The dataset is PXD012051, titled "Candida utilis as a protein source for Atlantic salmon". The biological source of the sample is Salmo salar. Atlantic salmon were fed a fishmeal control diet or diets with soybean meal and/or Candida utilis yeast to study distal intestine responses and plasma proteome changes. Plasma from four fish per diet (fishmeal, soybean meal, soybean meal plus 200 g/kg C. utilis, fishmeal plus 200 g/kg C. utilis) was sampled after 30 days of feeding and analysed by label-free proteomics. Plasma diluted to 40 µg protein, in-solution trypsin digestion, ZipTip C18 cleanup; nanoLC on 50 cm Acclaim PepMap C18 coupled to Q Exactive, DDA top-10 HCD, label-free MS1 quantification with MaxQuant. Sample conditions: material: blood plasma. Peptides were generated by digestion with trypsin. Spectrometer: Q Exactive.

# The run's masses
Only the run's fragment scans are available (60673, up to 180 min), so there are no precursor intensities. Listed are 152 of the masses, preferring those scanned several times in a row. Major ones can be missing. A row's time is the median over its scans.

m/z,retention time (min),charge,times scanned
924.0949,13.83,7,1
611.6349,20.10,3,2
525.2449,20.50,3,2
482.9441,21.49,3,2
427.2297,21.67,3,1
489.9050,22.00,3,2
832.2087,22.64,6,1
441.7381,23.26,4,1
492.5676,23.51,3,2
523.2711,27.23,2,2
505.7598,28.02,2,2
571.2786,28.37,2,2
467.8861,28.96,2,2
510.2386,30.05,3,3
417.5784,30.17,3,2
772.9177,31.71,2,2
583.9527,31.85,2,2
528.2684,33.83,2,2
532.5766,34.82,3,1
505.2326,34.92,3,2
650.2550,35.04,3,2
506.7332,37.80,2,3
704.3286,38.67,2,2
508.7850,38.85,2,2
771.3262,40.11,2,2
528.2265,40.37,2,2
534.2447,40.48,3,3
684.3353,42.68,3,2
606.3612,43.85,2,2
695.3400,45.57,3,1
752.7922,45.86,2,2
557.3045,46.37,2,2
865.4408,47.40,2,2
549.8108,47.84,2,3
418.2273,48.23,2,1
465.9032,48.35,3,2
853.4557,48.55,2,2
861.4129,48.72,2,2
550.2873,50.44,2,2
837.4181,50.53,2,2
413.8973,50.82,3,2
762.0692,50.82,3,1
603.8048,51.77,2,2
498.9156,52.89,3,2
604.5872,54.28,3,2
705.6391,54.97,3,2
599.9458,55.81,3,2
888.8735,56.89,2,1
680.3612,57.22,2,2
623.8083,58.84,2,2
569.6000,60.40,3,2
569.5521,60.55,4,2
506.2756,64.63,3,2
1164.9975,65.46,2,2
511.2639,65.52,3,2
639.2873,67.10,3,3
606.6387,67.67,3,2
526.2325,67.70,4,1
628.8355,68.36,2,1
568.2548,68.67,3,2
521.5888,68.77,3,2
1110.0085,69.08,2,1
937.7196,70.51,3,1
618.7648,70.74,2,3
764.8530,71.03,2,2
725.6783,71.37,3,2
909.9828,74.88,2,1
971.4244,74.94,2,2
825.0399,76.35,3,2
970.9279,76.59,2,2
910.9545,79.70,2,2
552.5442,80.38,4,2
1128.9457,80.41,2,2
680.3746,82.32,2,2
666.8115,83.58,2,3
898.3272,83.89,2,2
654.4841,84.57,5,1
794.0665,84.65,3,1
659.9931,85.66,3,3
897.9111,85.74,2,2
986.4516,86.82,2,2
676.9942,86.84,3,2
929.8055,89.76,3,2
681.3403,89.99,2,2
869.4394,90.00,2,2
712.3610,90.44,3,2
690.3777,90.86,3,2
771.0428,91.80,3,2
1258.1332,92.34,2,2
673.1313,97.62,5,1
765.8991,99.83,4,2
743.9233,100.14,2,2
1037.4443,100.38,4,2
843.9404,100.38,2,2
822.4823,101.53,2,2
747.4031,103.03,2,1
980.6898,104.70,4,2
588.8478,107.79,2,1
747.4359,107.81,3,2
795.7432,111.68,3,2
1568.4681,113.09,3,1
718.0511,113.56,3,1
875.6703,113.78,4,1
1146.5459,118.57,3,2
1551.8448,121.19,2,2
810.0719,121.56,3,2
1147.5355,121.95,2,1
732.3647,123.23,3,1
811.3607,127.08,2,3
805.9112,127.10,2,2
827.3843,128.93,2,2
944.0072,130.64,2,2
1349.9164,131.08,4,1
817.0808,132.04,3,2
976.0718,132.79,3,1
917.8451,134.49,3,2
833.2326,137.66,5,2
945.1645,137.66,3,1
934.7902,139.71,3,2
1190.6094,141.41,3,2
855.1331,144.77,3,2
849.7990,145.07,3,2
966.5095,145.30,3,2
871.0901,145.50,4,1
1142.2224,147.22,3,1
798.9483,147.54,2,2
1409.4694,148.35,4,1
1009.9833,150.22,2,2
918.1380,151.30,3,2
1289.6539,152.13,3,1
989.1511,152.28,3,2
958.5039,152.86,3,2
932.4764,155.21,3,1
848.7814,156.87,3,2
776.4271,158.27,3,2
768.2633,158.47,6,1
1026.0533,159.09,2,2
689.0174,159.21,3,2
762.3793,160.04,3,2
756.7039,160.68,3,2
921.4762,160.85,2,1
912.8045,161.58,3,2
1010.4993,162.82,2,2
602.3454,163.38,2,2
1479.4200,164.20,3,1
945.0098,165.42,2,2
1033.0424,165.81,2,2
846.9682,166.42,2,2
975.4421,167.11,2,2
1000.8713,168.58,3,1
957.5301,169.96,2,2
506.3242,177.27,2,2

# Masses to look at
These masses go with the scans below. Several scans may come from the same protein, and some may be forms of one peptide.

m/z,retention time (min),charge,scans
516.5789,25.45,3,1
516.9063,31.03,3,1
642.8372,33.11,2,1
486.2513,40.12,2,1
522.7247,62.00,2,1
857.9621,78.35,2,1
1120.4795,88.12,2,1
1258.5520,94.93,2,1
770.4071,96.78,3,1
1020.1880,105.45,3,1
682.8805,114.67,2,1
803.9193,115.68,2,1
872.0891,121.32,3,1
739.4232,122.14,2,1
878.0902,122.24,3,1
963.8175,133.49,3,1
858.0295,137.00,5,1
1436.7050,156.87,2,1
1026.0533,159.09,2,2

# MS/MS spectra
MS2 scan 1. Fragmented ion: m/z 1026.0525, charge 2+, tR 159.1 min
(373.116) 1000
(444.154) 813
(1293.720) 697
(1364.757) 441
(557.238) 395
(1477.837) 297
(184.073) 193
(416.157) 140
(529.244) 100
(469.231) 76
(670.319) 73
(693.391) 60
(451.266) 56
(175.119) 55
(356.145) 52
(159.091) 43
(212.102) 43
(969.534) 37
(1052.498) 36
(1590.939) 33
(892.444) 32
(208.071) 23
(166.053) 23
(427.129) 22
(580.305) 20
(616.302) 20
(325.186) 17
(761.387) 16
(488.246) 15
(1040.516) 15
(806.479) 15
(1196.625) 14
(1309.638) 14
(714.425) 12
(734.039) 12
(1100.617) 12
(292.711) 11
Ranking: {"QNM[Oxidation]ALLAPNIYILEYLR": 0.99}
From: Alpha-2-macroglobulin isoform X2 (LOC106612536, A0ABM3FAW6)
Peak identities: 175.119: y_1; 451.266: y_3; 580.305: y_4; 693.391: y_5; 806.479: y_6; 969.534: y_7; 1293.720: y_10; 1364.757: y_11; 1477.837: y_12; 373.116: b_3-NH3; 444.154: b_4-NH3; 557.238: b_5-NH3; 670.319: b_6-NH3; 212.102: PN internal; 325.186: PNI internal; 488.246: PNIY internal

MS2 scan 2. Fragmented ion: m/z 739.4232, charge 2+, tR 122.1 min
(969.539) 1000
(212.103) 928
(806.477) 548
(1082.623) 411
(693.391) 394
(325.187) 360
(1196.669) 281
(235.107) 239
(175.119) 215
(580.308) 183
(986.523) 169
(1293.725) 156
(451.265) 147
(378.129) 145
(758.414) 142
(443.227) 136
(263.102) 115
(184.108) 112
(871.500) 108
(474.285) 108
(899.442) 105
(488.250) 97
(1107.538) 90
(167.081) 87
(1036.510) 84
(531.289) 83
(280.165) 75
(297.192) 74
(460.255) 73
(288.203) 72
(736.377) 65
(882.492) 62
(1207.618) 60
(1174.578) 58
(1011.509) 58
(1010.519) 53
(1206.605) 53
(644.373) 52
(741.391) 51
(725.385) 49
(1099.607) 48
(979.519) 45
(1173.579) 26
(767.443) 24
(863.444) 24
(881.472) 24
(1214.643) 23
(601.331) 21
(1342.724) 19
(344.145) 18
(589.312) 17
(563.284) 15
Relative to scan 1, this peptide measures about 573.26 Da lighter. The peaks in common include scan 1's y_1, y_3, y_4, y_5, y_6, y_7 and y_10.
Ranking: {"LAPNIYILEYLR": 0.99}
From: Alpha-2-macroglobulin isoform X2 (LOC106612536, A0ABM3FAW6)
Peak identities: 175.119: y_1; 288.203: y_2; 451.265: y_3; 580.308: y_4; 693.391: y_5; 806.477: y_6; 969.539: y_7; 1082.623: y_8; 1196.669: y_9; 1293.725: y_10; 563.284: y_4-NH3; 767.443: b_7-H2O; 184.108: PN-CO internal; 212.103: PN internal; 325.187: PNI internal; 488.250: PNIY internal; 601.331: PNIYI internal

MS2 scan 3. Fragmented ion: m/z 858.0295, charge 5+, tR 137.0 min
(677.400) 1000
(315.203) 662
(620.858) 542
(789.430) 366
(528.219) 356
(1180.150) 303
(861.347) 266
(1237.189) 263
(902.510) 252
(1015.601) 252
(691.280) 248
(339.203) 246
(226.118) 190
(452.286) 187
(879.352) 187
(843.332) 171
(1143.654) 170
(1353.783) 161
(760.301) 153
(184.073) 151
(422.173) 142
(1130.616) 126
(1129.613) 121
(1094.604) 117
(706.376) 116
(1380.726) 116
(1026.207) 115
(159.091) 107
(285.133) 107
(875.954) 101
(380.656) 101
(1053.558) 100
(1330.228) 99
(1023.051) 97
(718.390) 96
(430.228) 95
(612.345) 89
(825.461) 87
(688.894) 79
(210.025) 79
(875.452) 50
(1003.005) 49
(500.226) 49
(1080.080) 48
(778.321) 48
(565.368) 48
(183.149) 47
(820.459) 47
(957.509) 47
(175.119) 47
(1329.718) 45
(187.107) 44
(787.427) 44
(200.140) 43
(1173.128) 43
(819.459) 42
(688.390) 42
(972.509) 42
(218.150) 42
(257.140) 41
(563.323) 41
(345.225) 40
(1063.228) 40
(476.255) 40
Ranking: {"HFDGAYSTFGQGSGNTWLTAFVLRSFGKAQSFIYIDPAK at M+1": 0.85}
From: Alpha-2-macroglobulin isoform X2 (LOC106612536, A0ABM3FAW6)
Peak identities: 218.150: y_2; 315.203: y_3; 430.228: y_4; 706.376: y_6; 819.459: y_7; 1053.558: y_9; 1129.613: y_20++; 1180.150: y_21++; 1329.718: y_23++; 285.133: b_2; 528.219: b_5; 691.280: b_6; 778.321: b_7; 879.352: b_8; 200.140: y_2-H2O; 760.301: b_7-H2O; 380.656: b_7-H2O++; 861.347: b_8-H2O; 257.140: a_2; 500.226: a_5; 159.091: immonium W; 820.459: y_7 M+1; 1330.228: y_23++ M+1

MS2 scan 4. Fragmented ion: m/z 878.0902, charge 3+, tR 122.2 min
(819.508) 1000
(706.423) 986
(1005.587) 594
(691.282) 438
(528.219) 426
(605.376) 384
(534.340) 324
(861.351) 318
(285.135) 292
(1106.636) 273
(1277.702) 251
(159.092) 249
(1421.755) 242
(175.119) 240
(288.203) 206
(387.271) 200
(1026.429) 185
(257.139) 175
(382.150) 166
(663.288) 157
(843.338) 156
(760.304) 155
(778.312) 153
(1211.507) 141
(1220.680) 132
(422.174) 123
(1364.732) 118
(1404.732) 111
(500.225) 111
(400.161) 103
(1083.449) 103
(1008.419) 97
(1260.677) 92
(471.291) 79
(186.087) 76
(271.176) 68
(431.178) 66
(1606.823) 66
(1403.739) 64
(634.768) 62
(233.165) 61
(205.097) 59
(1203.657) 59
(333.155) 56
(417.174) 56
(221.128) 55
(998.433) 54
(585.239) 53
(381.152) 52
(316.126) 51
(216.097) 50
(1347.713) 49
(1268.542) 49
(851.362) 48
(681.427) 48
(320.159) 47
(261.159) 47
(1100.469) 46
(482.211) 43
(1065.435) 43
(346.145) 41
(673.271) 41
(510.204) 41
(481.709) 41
Ranking: {"HFDGAYSTFGQGSGNTWLTAFVLR": 0.99}
From: Alpha-2-macroglobulin isoform X2 (LOC106612536, A0ABM3FAW6)
Peak identities: 175.119: y_1; 288.203: y_2; 387.271: y_3; 534.340: y_4; 605.376: y_5; 706.423: y_6; 819.508: y_7; 1005.587: y_8; 1106.636: y_9; 1220.680: y_10; 1277.702: y_11; 1364.732: y_12; 1421.755: y_13; 1606.823: y_15; 285.135: b_2; 400.161: b_3; 528.219: b_5; 691.282: b_6; 346.145: b_6++; 778.312: b_7; 1026.429: b_9; 1083.449: b_10; 1211.507: b_11; 1268.542: b_12; 634.768: b_12++; 271.176: y_2-NH3; 1203.657: y_10-NH3; 1260.677: y_11-NH3; 1347.713: y_12-NH3; 1403.739: y_13-H2O; 1404.732: y_13-NH3; 382.150: b_3-H2O; 510.204: b_5-H2O; 673.271: b_6-H2O; 760.304: b_7-H2O; 861.351: b_8-H2O; 431.178: b_8-H2O++; 1008.419: b_9-H2O; 1065.435: b_10-H2O; 257.139: a_2; 500.225: a_5; 663.288: a_6; 998.433: a_9; 186.087: GQ internal; 205.097: FG internal; 216.097: NT internal; 316.126: GSGN internal; 320.159: TAF internal; 333.155: FGQ internal; 159.092: immonium W

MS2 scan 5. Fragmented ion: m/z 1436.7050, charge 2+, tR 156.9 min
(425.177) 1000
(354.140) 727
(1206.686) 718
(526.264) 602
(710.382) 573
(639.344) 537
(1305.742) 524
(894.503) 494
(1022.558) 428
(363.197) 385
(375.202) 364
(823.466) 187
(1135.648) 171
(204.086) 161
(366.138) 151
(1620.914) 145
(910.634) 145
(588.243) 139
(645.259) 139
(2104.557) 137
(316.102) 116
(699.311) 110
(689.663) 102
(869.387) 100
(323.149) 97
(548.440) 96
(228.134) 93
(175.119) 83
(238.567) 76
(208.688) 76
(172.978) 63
Ranking: {"[Gln->pyro-Glu]-QQNAYGGFSSTQDTVVALQALALYSTR": 0.99}
From: Alpha-2-macroglobulin isoform X2 (LOC106612536, A0ABM3FAW6)
Peak identities: 175.119: y_1; 363.197: y_3; 526.264: y_4; 639.344: y_5; 710.382: y_6; 823.466: y_7; 894.503: y_8; 1022.558: y_9; 1135.648: y_10; 1206.686: y_11; 1305.742: y_12; 1620.914: y_15; 354.140: b_3; 425.177: b_4; 588.243: b_5; 645.259: b_6

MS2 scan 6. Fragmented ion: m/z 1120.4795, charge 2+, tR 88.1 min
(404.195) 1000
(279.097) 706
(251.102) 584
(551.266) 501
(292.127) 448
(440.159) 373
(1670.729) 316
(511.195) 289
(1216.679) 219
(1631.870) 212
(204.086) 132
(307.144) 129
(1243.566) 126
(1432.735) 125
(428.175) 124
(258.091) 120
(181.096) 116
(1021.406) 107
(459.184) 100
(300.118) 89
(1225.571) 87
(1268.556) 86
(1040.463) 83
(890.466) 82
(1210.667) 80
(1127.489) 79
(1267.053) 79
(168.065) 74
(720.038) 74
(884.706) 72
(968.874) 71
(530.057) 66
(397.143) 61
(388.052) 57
Ranking: {"DYYQPSDQAETEYVFPC[Carbamidomethyl]K": 0.90}
From: Alpha-2-macroglobulin isoform X2 (LOC106612536, A0ABM3FAW6)
Peak identities: 307.144: y_2; 404.195: y_3; 551.266: y_4; 1243.566: y_10; 1670.729: y_14; 279.097: b_2; 1225.571: y_10-H2O; 251.102: a_2; 258.091: PC[Carbamidomethyl] internal; 292.127: YQ internal; 300.118: PSD internal; 428.175: QPSD internal

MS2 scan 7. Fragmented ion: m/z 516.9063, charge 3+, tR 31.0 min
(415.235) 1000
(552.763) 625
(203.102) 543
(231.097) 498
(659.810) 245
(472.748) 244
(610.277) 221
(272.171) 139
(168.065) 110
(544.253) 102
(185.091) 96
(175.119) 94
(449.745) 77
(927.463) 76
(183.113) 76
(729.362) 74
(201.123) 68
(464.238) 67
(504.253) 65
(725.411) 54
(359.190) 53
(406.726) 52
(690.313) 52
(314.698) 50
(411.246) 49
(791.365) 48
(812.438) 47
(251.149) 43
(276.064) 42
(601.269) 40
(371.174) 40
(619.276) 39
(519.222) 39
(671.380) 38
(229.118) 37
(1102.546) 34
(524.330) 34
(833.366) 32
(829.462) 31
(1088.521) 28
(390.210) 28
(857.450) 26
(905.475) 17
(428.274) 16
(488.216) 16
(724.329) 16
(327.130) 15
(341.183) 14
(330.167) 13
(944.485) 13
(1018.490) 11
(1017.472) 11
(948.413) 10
Ranking: {"TEVDC[Carbamidomethyl]N[Deamidated]SNSLRPR": 0.99}
From: Alpha-2-macroglobulin isoform X2 (LOC106612536, A0ABM3FAW6)
Peak identities: 175.119: y_1; 272.171: y_2; 428.274: y_3; 314.698: y_5++; 829.462: y_7; 415.235: y_7++; 944.485: y_8; 472.748: y_8++; 552.763: y_9++; 610.277: y_10++; 659.810: y_11++; 724.329: y_12++; 231.097: b_2; 330.167: b_3; 411.246: y_3-NH3; 524.330: y_4-NH3; 725.411: y_6-NH3; 812.438: y_7-NH3; 406.726: y_7-NH3++; 927.463: y_8-NH3; 464.238: y_8-NH3++; 544.253: y_9-NH3++; 601.269: y_10-H2O++; 203.102: a_2; 183.113: SL-H2O internal; 201.123: SL internal; 229.118: EV internal; 276.064: DC[Carbamidomethyl] internal

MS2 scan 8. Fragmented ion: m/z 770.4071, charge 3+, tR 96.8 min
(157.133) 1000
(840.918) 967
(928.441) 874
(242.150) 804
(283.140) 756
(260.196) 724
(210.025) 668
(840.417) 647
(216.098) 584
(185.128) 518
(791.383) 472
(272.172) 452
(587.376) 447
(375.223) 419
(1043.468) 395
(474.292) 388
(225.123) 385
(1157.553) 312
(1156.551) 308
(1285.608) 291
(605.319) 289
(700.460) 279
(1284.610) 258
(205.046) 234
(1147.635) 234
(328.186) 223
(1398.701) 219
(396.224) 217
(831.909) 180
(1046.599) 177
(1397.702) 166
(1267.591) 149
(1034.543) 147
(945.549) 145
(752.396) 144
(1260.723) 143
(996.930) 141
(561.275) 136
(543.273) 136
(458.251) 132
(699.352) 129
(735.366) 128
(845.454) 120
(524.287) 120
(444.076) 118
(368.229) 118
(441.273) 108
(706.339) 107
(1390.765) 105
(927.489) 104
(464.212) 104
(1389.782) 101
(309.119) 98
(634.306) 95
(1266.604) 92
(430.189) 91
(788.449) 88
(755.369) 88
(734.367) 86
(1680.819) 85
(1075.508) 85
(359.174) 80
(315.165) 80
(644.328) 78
Ranking: {"LQSQYN[Deamidated]GKELTTNMIIVDLK": 0.90}
From: Alpha-2-macroglobulin isoform X2 (LOC106612536, A0ABM3FAW6)
Peak identities: 260.196: y_2; 375.223: y_3; 474.292: y_4; 587.376: y_5; 700.460: y_6; 945.549: y_8; 1046.599: y_9; 1147.635: y_10; 1260.723: y_11; 1389.782: y_12; 845.454: y_15++; 1034.543: y_18++; 242.150: b_2; 225.123: b_2-NH3; 315.165: GKE internal; 328.186: IVD internal; 359.174: NMI internal; 441.273: IIVD internal; 464.212: YN[Deamidated]GK internal

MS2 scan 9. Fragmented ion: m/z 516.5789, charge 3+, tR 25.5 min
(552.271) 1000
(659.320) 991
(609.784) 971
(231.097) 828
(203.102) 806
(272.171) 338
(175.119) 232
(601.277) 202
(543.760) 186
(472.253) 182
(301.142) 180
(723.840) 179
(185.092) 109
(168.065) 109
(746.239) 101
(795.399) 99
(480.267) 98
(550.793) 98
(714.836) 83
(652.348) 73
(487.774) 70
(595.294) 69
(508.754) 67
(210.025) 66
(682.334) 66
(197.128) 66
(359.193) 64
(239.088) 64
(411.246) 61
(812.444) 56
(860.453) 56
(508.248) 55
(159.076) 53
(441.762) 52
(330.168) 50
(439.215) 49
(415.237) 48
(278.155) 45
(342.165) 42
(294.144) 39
Compared with scan 7, this peptide measures about 0.98 Da lighter. Recurring here: scan 7's b_2, b_3, y_1, y_2 and y_7++. Shifted by that mass, divided by the ion's charge: that scan's y_8++ to 472.253, y_9++ to 552.271, y_10++ to 609.784, y_11++ to 659.320, y_12++ to 723.840.
Ranking: {"TEVDC[Carbamidomethyl]NSNSLRPR": 0.99}
From: Alpha-2-macroglobulin isoform X2 (LOC106612536, A0ABM3FAW6)
Peak identities: 175.119: y_1; 272.171: y_2; 415.237: y_7++; 472.253: y_8++; 552.271: y_9++; 609.784: y_10++; 659.320: y_11++; 723.840: y_12++; 231.097: b_2; 330.168: b_3; 411.246: y_3-NH3; 812.444: y_7-NH3; 543.760: y_9-NH3++; 601.277: y_10-NH3++; 714.836: y_12-H2O++; 203.102: a_2

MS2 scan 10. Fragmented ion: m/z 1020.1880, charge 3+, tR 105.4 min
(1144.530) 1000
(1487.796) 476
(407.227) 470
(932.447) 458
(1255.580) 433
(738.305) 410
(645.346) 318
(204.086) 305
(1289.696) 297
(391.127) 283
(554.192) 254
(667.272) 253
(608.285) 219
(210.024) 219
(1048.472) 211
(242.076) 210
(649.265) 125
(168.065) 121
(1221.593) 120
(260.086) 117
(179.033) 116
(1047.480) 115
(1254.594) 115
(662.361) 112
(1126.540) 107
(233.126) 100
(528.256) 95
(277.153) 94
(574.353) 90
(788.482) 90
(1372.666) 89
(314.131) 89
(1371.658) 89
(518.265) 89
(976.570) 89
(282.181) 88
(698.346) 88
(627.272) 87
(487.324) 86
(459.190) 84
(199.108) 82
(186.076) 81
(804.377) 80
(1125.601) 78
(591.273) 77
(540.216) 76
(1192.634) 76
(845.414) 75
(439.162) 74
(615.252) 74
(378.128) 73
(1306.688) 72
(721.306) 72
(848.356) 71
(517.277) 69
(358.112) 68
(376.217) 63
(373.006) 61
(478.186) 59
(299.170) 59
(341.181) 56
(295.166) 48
Ranking: {"GSAC[Carbamidomethyl]ASVQVALHYNIPTPTDSTTLSIQVK": 0.90}
From: Alpha-2-macroglobulin isoform X2 (LOC106612536, A0ABM3FAW6)
Peak identities: 487.324: y_4; 574.353: y_5; 788.482: y_7; 976.570: y_9; 1192.634: y_11; 1289.696: y_12; 645.346: y_12++; 1487.796: y_14; 1306.688: y_24++; 358.112: b_4-H2O; 615.252: b_7-H2O

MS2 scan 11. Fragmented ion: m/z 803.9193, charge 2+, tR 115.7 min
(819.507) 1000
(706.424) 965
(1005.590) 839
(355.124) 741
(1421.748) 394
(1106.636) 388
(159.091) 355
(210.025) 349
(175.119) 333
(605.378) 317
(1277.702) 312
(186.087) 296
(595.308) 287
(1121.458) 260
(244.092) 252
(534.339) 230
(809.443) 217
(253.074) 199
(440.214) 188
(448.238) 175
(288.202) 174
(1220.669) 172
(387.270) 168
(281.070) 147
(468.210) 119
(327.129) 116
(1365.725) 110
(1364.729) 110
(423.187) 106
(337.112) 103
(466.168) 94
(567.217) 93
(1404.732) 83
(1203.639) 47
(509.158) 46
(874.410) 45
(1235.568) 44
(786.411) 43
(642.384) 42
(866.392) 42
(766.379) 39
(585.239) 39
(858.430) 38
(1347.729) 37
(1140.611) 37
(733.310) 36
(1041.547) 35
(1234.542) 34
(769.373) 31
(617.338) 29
Relative to scan 4, the neutral mass is about 1025.42 Da lighter. Shared peaks include scan 4's y_6, y_7, y_8, y_9, y_10, y_11, y_12 and y_13. Moved by the same mass: scan 4's b_11 to 186.087 (b_2 here).
Ranking: {"GQGSGNTWLTAFVLR": 0.99}
From: Alpha-2-macroglobulin isoform X2 (LOC106612536, A0ABM3FAW6)
Peak identities: 175.119: y_1; 288.202: y_2; 387.270: y_3; 534.339: y_4; 605.378: y_5; 706.424: y_6; 819.507: y_7; 1005.590: y_8; 1106.636: y_9; 1220.669: y_10; 1277.702: y_11; 1364.729: y_12; 1421.748: y_13; 186.087: b_2; 1203.639: y_10-NH3; 1404.732: y_13-NH3; 159.091: immonium W; 1365.725: y_12 M+1

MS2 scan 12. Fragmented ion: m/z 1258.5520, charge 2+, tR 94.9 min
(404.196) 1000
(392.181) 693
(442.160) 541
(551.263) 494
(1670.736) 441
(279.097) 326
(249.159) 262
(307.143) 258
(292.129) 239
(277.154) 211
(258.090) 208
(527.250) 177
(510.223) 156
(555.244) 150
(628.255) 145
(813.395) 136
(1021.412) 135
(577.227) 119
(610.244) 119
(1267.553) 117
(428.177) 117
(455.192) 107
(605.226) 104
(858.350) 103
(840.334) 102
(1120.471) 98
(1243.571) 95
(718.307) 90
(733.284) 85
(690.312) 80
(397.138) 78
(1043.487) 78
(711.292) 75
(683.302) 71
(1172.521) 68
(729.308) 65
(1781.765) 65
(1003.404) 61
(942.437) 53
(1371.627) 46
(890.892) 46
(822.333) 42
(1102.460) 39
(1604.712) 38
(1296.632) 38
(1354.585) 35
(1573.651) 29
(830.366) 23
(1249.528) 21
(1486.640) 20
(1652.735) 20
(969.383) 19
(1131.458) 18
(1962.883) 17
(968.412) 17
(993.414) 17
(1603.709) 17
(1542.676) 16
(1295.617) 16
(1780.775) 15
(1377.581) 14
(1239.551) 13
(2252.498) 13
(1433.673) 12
Relative to scan 6, the neutral mass is about 276.14 Da heavier. The peaks in common include that scan's y_2, y_3, y_4, y_10 and y_14. Moved by the same mass: that scan's b_2 to 555.244 (b_4 here).
Ranking: {"IYDYYQPSDQAETEYVFPC[Carbamidomethyl]K": 0.99}
From: Alpha-2-macroglobulin isoform X2 (LOC106612536, A0ABM3FAW6)
Peak identities: 307.143: y_2; 404.196: y_3; 551.263: y_4; 813.395: y_6; 942.437: y_7; 1043.487: y_8; 1172.521: y_9; 1243.571: y_10; 1371.627: y_11; 1486.640: y_12; 1670.736: y_14; 1120.471: y_18++; 277.154: b_2; 392.181: b_3; 555.244: b_4; 718.307: b_5; 1354.585: y_11-NH3; 1652.735: y_14-H2O; 1780.775: y_15-H2O; 1781.765: y_15-NH3; 890.892: y_15-H2O++; 249.159: a_2; 527.250: a_4; 690.312: a_5; 258.090: PC[Carbamidomethyl] internal; 279.097: YD internal; 292.129: YQ internal; 428.177: QPSD internal; 442.160: YDY internal; 455.192: YYQ internal; 605.226: YDYY internal; 628.255: PSDQAE internal

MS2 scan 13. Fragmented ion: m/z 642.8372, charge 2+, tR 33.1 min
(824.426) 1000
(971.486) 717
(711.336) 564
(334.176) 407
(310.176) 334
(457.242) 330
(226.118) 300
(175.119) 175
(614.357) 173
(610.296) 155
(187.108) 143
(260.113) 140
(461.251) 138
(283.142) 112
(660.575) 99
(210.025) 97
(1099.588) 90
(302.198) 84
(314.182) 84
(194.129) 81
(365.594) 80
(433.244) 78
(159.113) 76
Ranking: {"ANKFLTSGYQR": 0.99}
From: Alpha-2-macroglobulin isoform X2 (LOC106612536, A0ABM3FAW6)
Peak identities: 175.119: y_1; 610.296: y_5; 711.336: y_6; 824.426: y_7; 971.486: y_8; 1099.588: y_9; 314.182: b_3; 461.251: b_4

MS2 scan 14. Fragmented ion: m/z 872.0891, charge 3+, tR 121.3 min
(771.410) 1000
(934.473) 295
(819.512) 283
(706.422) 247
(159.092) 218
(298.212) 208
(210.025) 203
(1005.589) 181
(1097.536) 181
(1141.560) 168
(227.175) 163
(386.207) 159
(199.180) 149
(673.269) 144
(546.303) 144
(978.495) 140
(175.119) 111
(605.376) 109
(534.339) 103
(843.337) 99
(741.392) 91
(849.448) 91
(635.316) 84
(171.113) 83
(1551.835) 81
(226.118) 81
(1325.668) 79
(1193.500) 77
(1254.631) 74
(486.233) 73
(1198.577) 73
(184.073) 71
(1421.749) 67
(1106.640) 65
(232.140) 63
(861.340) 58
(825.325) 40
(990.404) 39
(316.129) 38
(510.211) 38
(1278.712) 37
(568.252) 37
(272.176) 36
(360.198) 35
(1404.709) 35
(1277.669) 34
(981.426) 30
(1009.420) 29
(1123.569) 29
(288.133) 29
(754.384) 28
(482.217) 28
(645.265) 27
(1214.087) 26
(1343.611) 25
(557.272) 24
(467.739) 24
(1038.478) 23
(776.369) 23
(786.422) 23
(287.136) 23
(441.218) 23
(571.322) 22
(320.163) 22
Ranking: {"HFD[Dehydrated]GAYSTFGQGSGNTWLTAFVLR": 0.35}
From: Alpha-2-macroglobulin isoform X2 (LOC106612536, A0ABM3FAW6), if the peptide is right
Peak identities: 175.119: y_1; 534.339: y_4; 605.376: y_5; 706.422: y_6; 819.512: y_7; 1005.589: y_8; 1106.640: y_9; 1421.749: y_13; 510.211: b_5; 673.269: b_6; 861.340: b_8; 1193.500: b_11; 1404.709: y_13-NH3; 843.337: b_8-H2O; 990.404: b_9-H2O; 482.217: a_5; 320.163: TAF internal; 159.092: immonium W

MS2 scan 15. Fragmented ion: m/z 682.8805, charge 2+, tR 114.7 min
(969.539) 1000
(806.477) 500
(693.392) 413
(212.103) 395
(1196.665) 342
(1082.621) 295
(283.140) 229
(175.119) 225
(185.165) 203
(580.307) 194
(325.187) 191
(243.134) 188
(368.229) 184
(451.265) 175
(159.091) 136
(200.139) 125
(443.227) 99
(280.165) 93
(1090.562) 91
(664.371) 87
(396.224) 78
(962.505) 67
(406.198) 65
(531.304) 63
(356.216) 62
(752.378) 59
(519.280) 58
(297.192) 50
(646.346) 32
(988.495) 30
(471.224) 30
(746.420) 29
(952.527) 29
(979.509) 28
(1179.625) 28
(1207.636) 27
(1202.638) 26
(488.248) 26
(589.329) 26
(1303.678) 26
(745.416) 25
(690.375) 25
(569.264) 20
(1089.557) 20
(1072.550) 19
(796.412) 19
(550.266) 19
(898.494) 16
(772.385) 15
Against scan 2, the neutral mass is about 113.09 Da lighter. Recurring here: that scan's y_1, y_3, y_4, y_5, y_6, y_7, y_8 and y_9.
Ranking: {"APNIYILEYLR": 0.99}
From: Alpha-2-macroglobulin isoform X2 (LOC106612536, A0ABM3FAW6)
Peak identities: 175.119: y_1; 451.265: y_3; 580.307: y_4; 693.392: y_5; 806.477: y_6; 969.539: y_7; 1082.621: y_8; 1196.665: y_9; 283.140: b_3; 396.224: b_4; 368.229: a_4; 212.103: PN internal; 243.134: LE internal; 325.187: PNI internal; 356.216: ILE internal; 406.198: LEY internal; 488.248: PNIY internal; 519.280: YILE internal

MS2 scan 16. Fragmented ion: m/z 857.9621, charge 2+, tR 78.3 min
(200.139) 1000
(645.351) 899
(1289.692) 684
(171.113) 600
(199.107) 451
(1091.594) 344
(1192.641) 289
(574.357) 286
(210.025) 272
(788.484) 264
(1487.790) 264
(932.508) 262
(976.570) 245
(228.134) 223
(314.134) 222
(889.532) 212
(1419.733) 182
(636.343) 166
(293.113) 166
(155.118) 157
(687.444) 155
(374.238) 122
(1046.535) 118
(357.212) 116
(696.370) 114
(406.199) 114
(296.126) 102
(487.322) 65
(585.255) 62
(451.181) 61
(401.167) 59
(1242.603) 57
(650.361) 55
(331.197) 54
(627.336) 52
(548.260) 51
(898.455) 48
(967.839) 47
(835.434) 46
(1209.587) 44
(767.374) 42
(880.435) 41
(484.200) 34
Relative to scan 10, this peptide measures about 1343.63 Da lighter. Shared peaks include that scan's y_4, y_5, y_7, y_9, y_11, y_12, y_12++ and y_14.
Ranking: {"NIPTPTDSTTLSIQVK": 0.99}
From: Alpha-2-macroglobulin isoform X2 (LOC106612536, A0ABM3FAW6)
Peak identities: 374.238: y_3; 487.322: y_4; 574.357: y_5; 687.444: y_6; 788.484: y_7; 889.532: y_8; 976.570: y_9; 1091.594: y_10; 1192.641: y_11; 1289.692: y_12; 645.351: y_12++; 1487.790: y_14; 228.134: b_2; 357.212: y_3-NH3; 636.343: y_12-H2O++; 200.139: a_2; 171.113: PT-CO internal; 199.107: PT internal; 314.134: PTD internal; 401.167: PTDS internal

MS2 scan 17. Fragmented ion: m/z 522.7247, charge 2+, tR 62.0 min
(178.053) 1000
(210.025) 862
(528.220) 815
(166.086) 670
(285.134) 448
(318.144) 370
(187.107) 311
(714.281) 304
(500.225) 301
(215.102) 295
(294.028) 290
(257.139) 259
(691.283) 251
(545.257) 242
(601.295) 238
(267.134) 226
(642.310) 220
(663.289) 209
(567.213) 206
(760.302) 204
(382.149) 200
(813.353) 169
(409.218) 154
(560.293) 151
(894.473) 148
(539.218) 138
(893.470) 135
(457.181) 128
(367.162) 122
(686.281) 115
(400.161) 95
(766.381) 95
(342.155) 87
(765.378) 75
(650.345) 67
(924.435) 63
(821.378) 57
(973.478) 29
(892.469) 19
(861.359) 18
Against scan 4, the neutral mass is about 1587.81 Da lighter. Shared peaks include that scan's b_2, b_3, b_5 and b_6.
Ranking: {"HFDGAYSTF": 0.99}
From: Alpha-2-macroglobulin isoform X2 (LOC106612536, A0ABM3FAW6)
Peak identities: 166.086: y_1; 267.134: y_2; 285.134: b_2; 400.161: b_3; 457.181: b_4; 528.220: b_5; 691.283: b_6; 382.149: b_3-H2O; 861.359: b_8-H2O; 257.139: a_2; 500.225: a_5; 663.289: a_6

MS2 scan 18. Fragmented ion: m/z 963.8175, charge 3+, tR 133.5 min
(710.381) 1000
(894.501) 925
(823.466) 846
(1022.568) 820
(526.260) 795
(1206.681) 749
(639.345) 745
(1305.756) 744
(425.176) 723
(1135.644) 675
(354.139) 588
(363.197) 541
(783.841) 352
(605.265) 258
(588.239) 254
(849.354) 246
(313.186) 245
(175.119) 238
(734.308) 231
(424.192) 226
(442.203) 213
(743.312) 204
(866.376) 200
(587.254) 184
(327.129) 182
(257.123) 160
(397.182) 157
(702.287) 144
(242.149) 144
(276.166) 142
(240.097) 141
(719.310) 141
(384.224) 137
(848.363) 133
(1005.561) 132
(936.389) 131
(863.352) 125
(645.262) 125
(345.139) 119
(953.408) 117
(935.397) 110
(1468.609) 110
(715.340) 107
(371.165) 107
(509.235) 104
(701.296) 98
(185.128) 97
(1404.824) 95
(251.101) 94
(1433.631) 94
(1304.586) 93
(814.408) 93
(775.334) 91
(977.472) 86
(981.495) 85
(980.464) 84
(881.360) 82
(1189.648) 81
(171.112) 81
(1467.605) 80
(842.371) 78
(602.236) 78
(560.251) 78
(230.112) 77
Relative to scan 5, this peptide measures about 17.04 Da heavier. Recurring here: scan 5's y_5, y_6, y_7, y_8, y_9, y_10, y_11 and y_12. Shifted by that mass: scan 5's b_3 to 371.165, b_4 to 442.203, b_5 to 605.265.
Ranking: {"QQNAYGGFSSTQDTVVALQALALYSTR": 0.99}
From: Alpha-2-macroglobulin isoform X2 (LOC106612536, A0ABM3FAW6)
Peak identities: 175.119: y_1; 276.166: y_2; 363.197: y_3; 526.260: y_4; 639.345: y_5; 710.381: y_6; 823.466: y_7; 894.501: y_8; 1022.568: y_9; 1135.644: y_10; 1206.681: y_11; 1305.756: y_12; 1404.824: y_13; 257.123: b_2; 371.165: b_3; 442.203: b_4; 605.265: b_5; 719.310: b_7; 866.376: b_8; 953.408: b_9; 509.235: y_4-NH3; 1189.648: y_11-NH3; 240.097: b_2-NH3; 354.139: b_3-NH3; 424.192: b_4-H2O; 425.176: b_4-NH3; 587.254: b_5-H2O; 588.239: b_5-NH3; 645.262: b_6-NH3; 701.296: b_7-H2O; 702.287: b_7-NH3; 848.363: b_8-H2O; 849.354: b_8-NH3; 935.397: b_9-H2O; 936.389: b_9-NH3; 1467.605: b_14-H2O; 171.112: VA internal; 185.128: AL internal; 230.112: TQ internal; 242.149: LQ internal; 251.101: YS internal; 313.186: ALQ internal; 327.129: TQD-H2O internal; 345.139: TQD internal; 384.224: ALQA internal; 1468.609: b_14-H2O M+1

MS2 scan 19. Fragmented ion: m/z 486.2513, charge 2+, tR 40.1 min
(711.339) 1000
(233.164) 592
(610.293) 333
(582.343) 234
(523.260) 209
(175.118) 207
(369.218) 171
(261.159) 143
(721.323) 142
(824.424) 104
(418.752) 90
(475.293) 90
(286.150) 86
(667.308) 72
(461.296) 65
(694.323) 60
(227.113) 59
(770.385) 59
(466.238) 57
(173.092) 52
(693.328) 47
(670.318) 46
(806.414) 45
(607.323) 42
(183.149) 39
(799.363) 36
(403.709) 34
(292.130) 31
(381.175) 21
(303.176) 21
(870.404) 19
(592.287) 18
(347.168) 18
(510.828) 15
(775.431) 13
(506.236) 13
Compared with scan 13, this peptide measures about 313.17 Da lighter. Recurring here: that scan's y_1, y_5, y_6 and y_7.
Ranking: {"FLTSGYQR": 0.99}
From: Alpha-2-macroglobulin isoform X2 (LOC106612536, A0ABM3FAW6)
Peak identities: 175.118: y_1; 303.176: y_2; 466.238: y_3; 523.260: y_4; 610.293: y_5; 711.339: y_6; 824.424: y_7; 261.159: b_2; 286.150: y_2-NH3; 506.236: y_4-NH3; 592.287: y_5-H2O; 693.328: y_6-H2O; 347.168: y_6-H2O++; 806.414: y_7-H2O; 403.709: y_7-H2O++; 233.164: a_2; 292.130: YQ internal

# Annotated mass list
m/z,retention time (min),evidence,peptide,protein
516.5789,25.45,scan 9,TEVDC[Carbamidomethyl]NSNSLRPR,Alpha-2-macroglobulin isoform X2 (A0ABM3FAW6)
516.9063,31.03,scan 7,TEVDC[Carbamidomethyl]N[Deamidated]SNSLRPR,Alpha-2-macroglobulin isoform X2 (A0ABM3FAW6)
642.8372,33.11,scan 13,ANKFLTSGYQR,Alpha-2-macroglobulin isoform X2 (A0ABM3FAW6)
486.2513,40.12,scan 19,FLTSGYQR,Alpha-2-macroglobulin isoform X2 (A0ABM3FAW6)
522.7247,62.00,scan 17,HFDGAYSTF,Alpha-2-macroglobulin isoform X2 (A0ABM3FAW6)
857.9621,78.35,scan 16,NIPTPTDSTTLSIQVK,Alpha-2-macroglobulin isoform X2 (A0ABM3FAW6)
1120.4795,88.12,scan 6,DYYQPSDQAETEYVFPC[Carbamidomethyl]K,Alpha-2-macroglobulin isoform X2 (A0ABM3FAW6)
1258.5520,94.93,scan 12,IYDYYQPSDQAETEYVFPC[Carbamidomethyl]K,Alpha-2-macroglobulin isoform X2 (A0ABM3FAW6)
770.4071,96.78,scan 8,LQSQYN[Deamidated]GKELTTNMIIVDLK,Alpha-2-macroglobulin isoform X2 (A0ABM3FAW6)
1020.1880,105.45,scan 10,GSAC[Carbamidomethyl]ASVQVALHYNIPTPTDSTTLSIQVK,Alpha-2-macroglobulin isoform X2 (A0ABM3FAW6)
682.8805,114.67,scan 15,APNIYILEYLR,Alpha-2-macroglobulin isoform X2 (A0ABM3FAW6)
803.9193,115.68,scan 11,GQGSGNTWLTAFVLR,Alpha-2-macroglobulin isoform X2 (A0ABM3FAW6)
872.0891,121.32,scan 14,HFD[Dehydrated]GAYSTFGQGSGNTWLTAFVLR (only a guess),"Alpha-2-macroglobulin isoform X2 (A0ABM3FAW6), if the peptide is right"
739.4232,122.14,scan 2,LAPNIYILEYLR,Alpha-2-macroglobulin isoform X2 (A0ABM3FAW6)
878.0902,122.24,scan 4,HFDGAYSTFGQGSGNTWLTAFVLR,Alpha-2-macroglobulin isoform X2 (A0ABM3FAW6)
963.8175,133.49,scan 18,QQNAYGGFSSTQDTVVALQALALYSTR,Alpha-2-macroglobulin isoform X2 (A0ABM3FAW6)
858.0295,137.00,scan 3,HFDGAYSTFGQGSGNTWLTAFVLRSFGKAQSFIYIDPAK at M+1,Alpha-2-macroglobulin isoform X2 (A0ABM3FAW6)
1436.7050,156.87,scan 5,[Gln->pyro-Glu]-QQNAYGGFSSTQDTVVALQALALYSTR,Alpha-2-macroglobulin isoform X2 (A0ABM3FAW6)
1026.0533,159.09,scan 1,QNM[Oxidation]ALLAPNIYILEYLR,Alpha-2-macroglobulin isoform X2 (A0ABM3FAW6)

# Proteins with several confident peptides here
- Scans 1, 2, 3, 4, 5, 6, 7, 8, 9, 10, 11, 12, 13, 15, 16, 17, 18 and 19: 16 peptides of Alpha-2-macroglobulin isoform X2 (LOC106612536, A0ABM3FAW6). These scans cover residues 992-1008, 1021-1031, 1037-1075, 1237-1263, 1313-1354, 1359-1378 and 1444-1463 of its 1463 residues. Scan 14 may belong here too.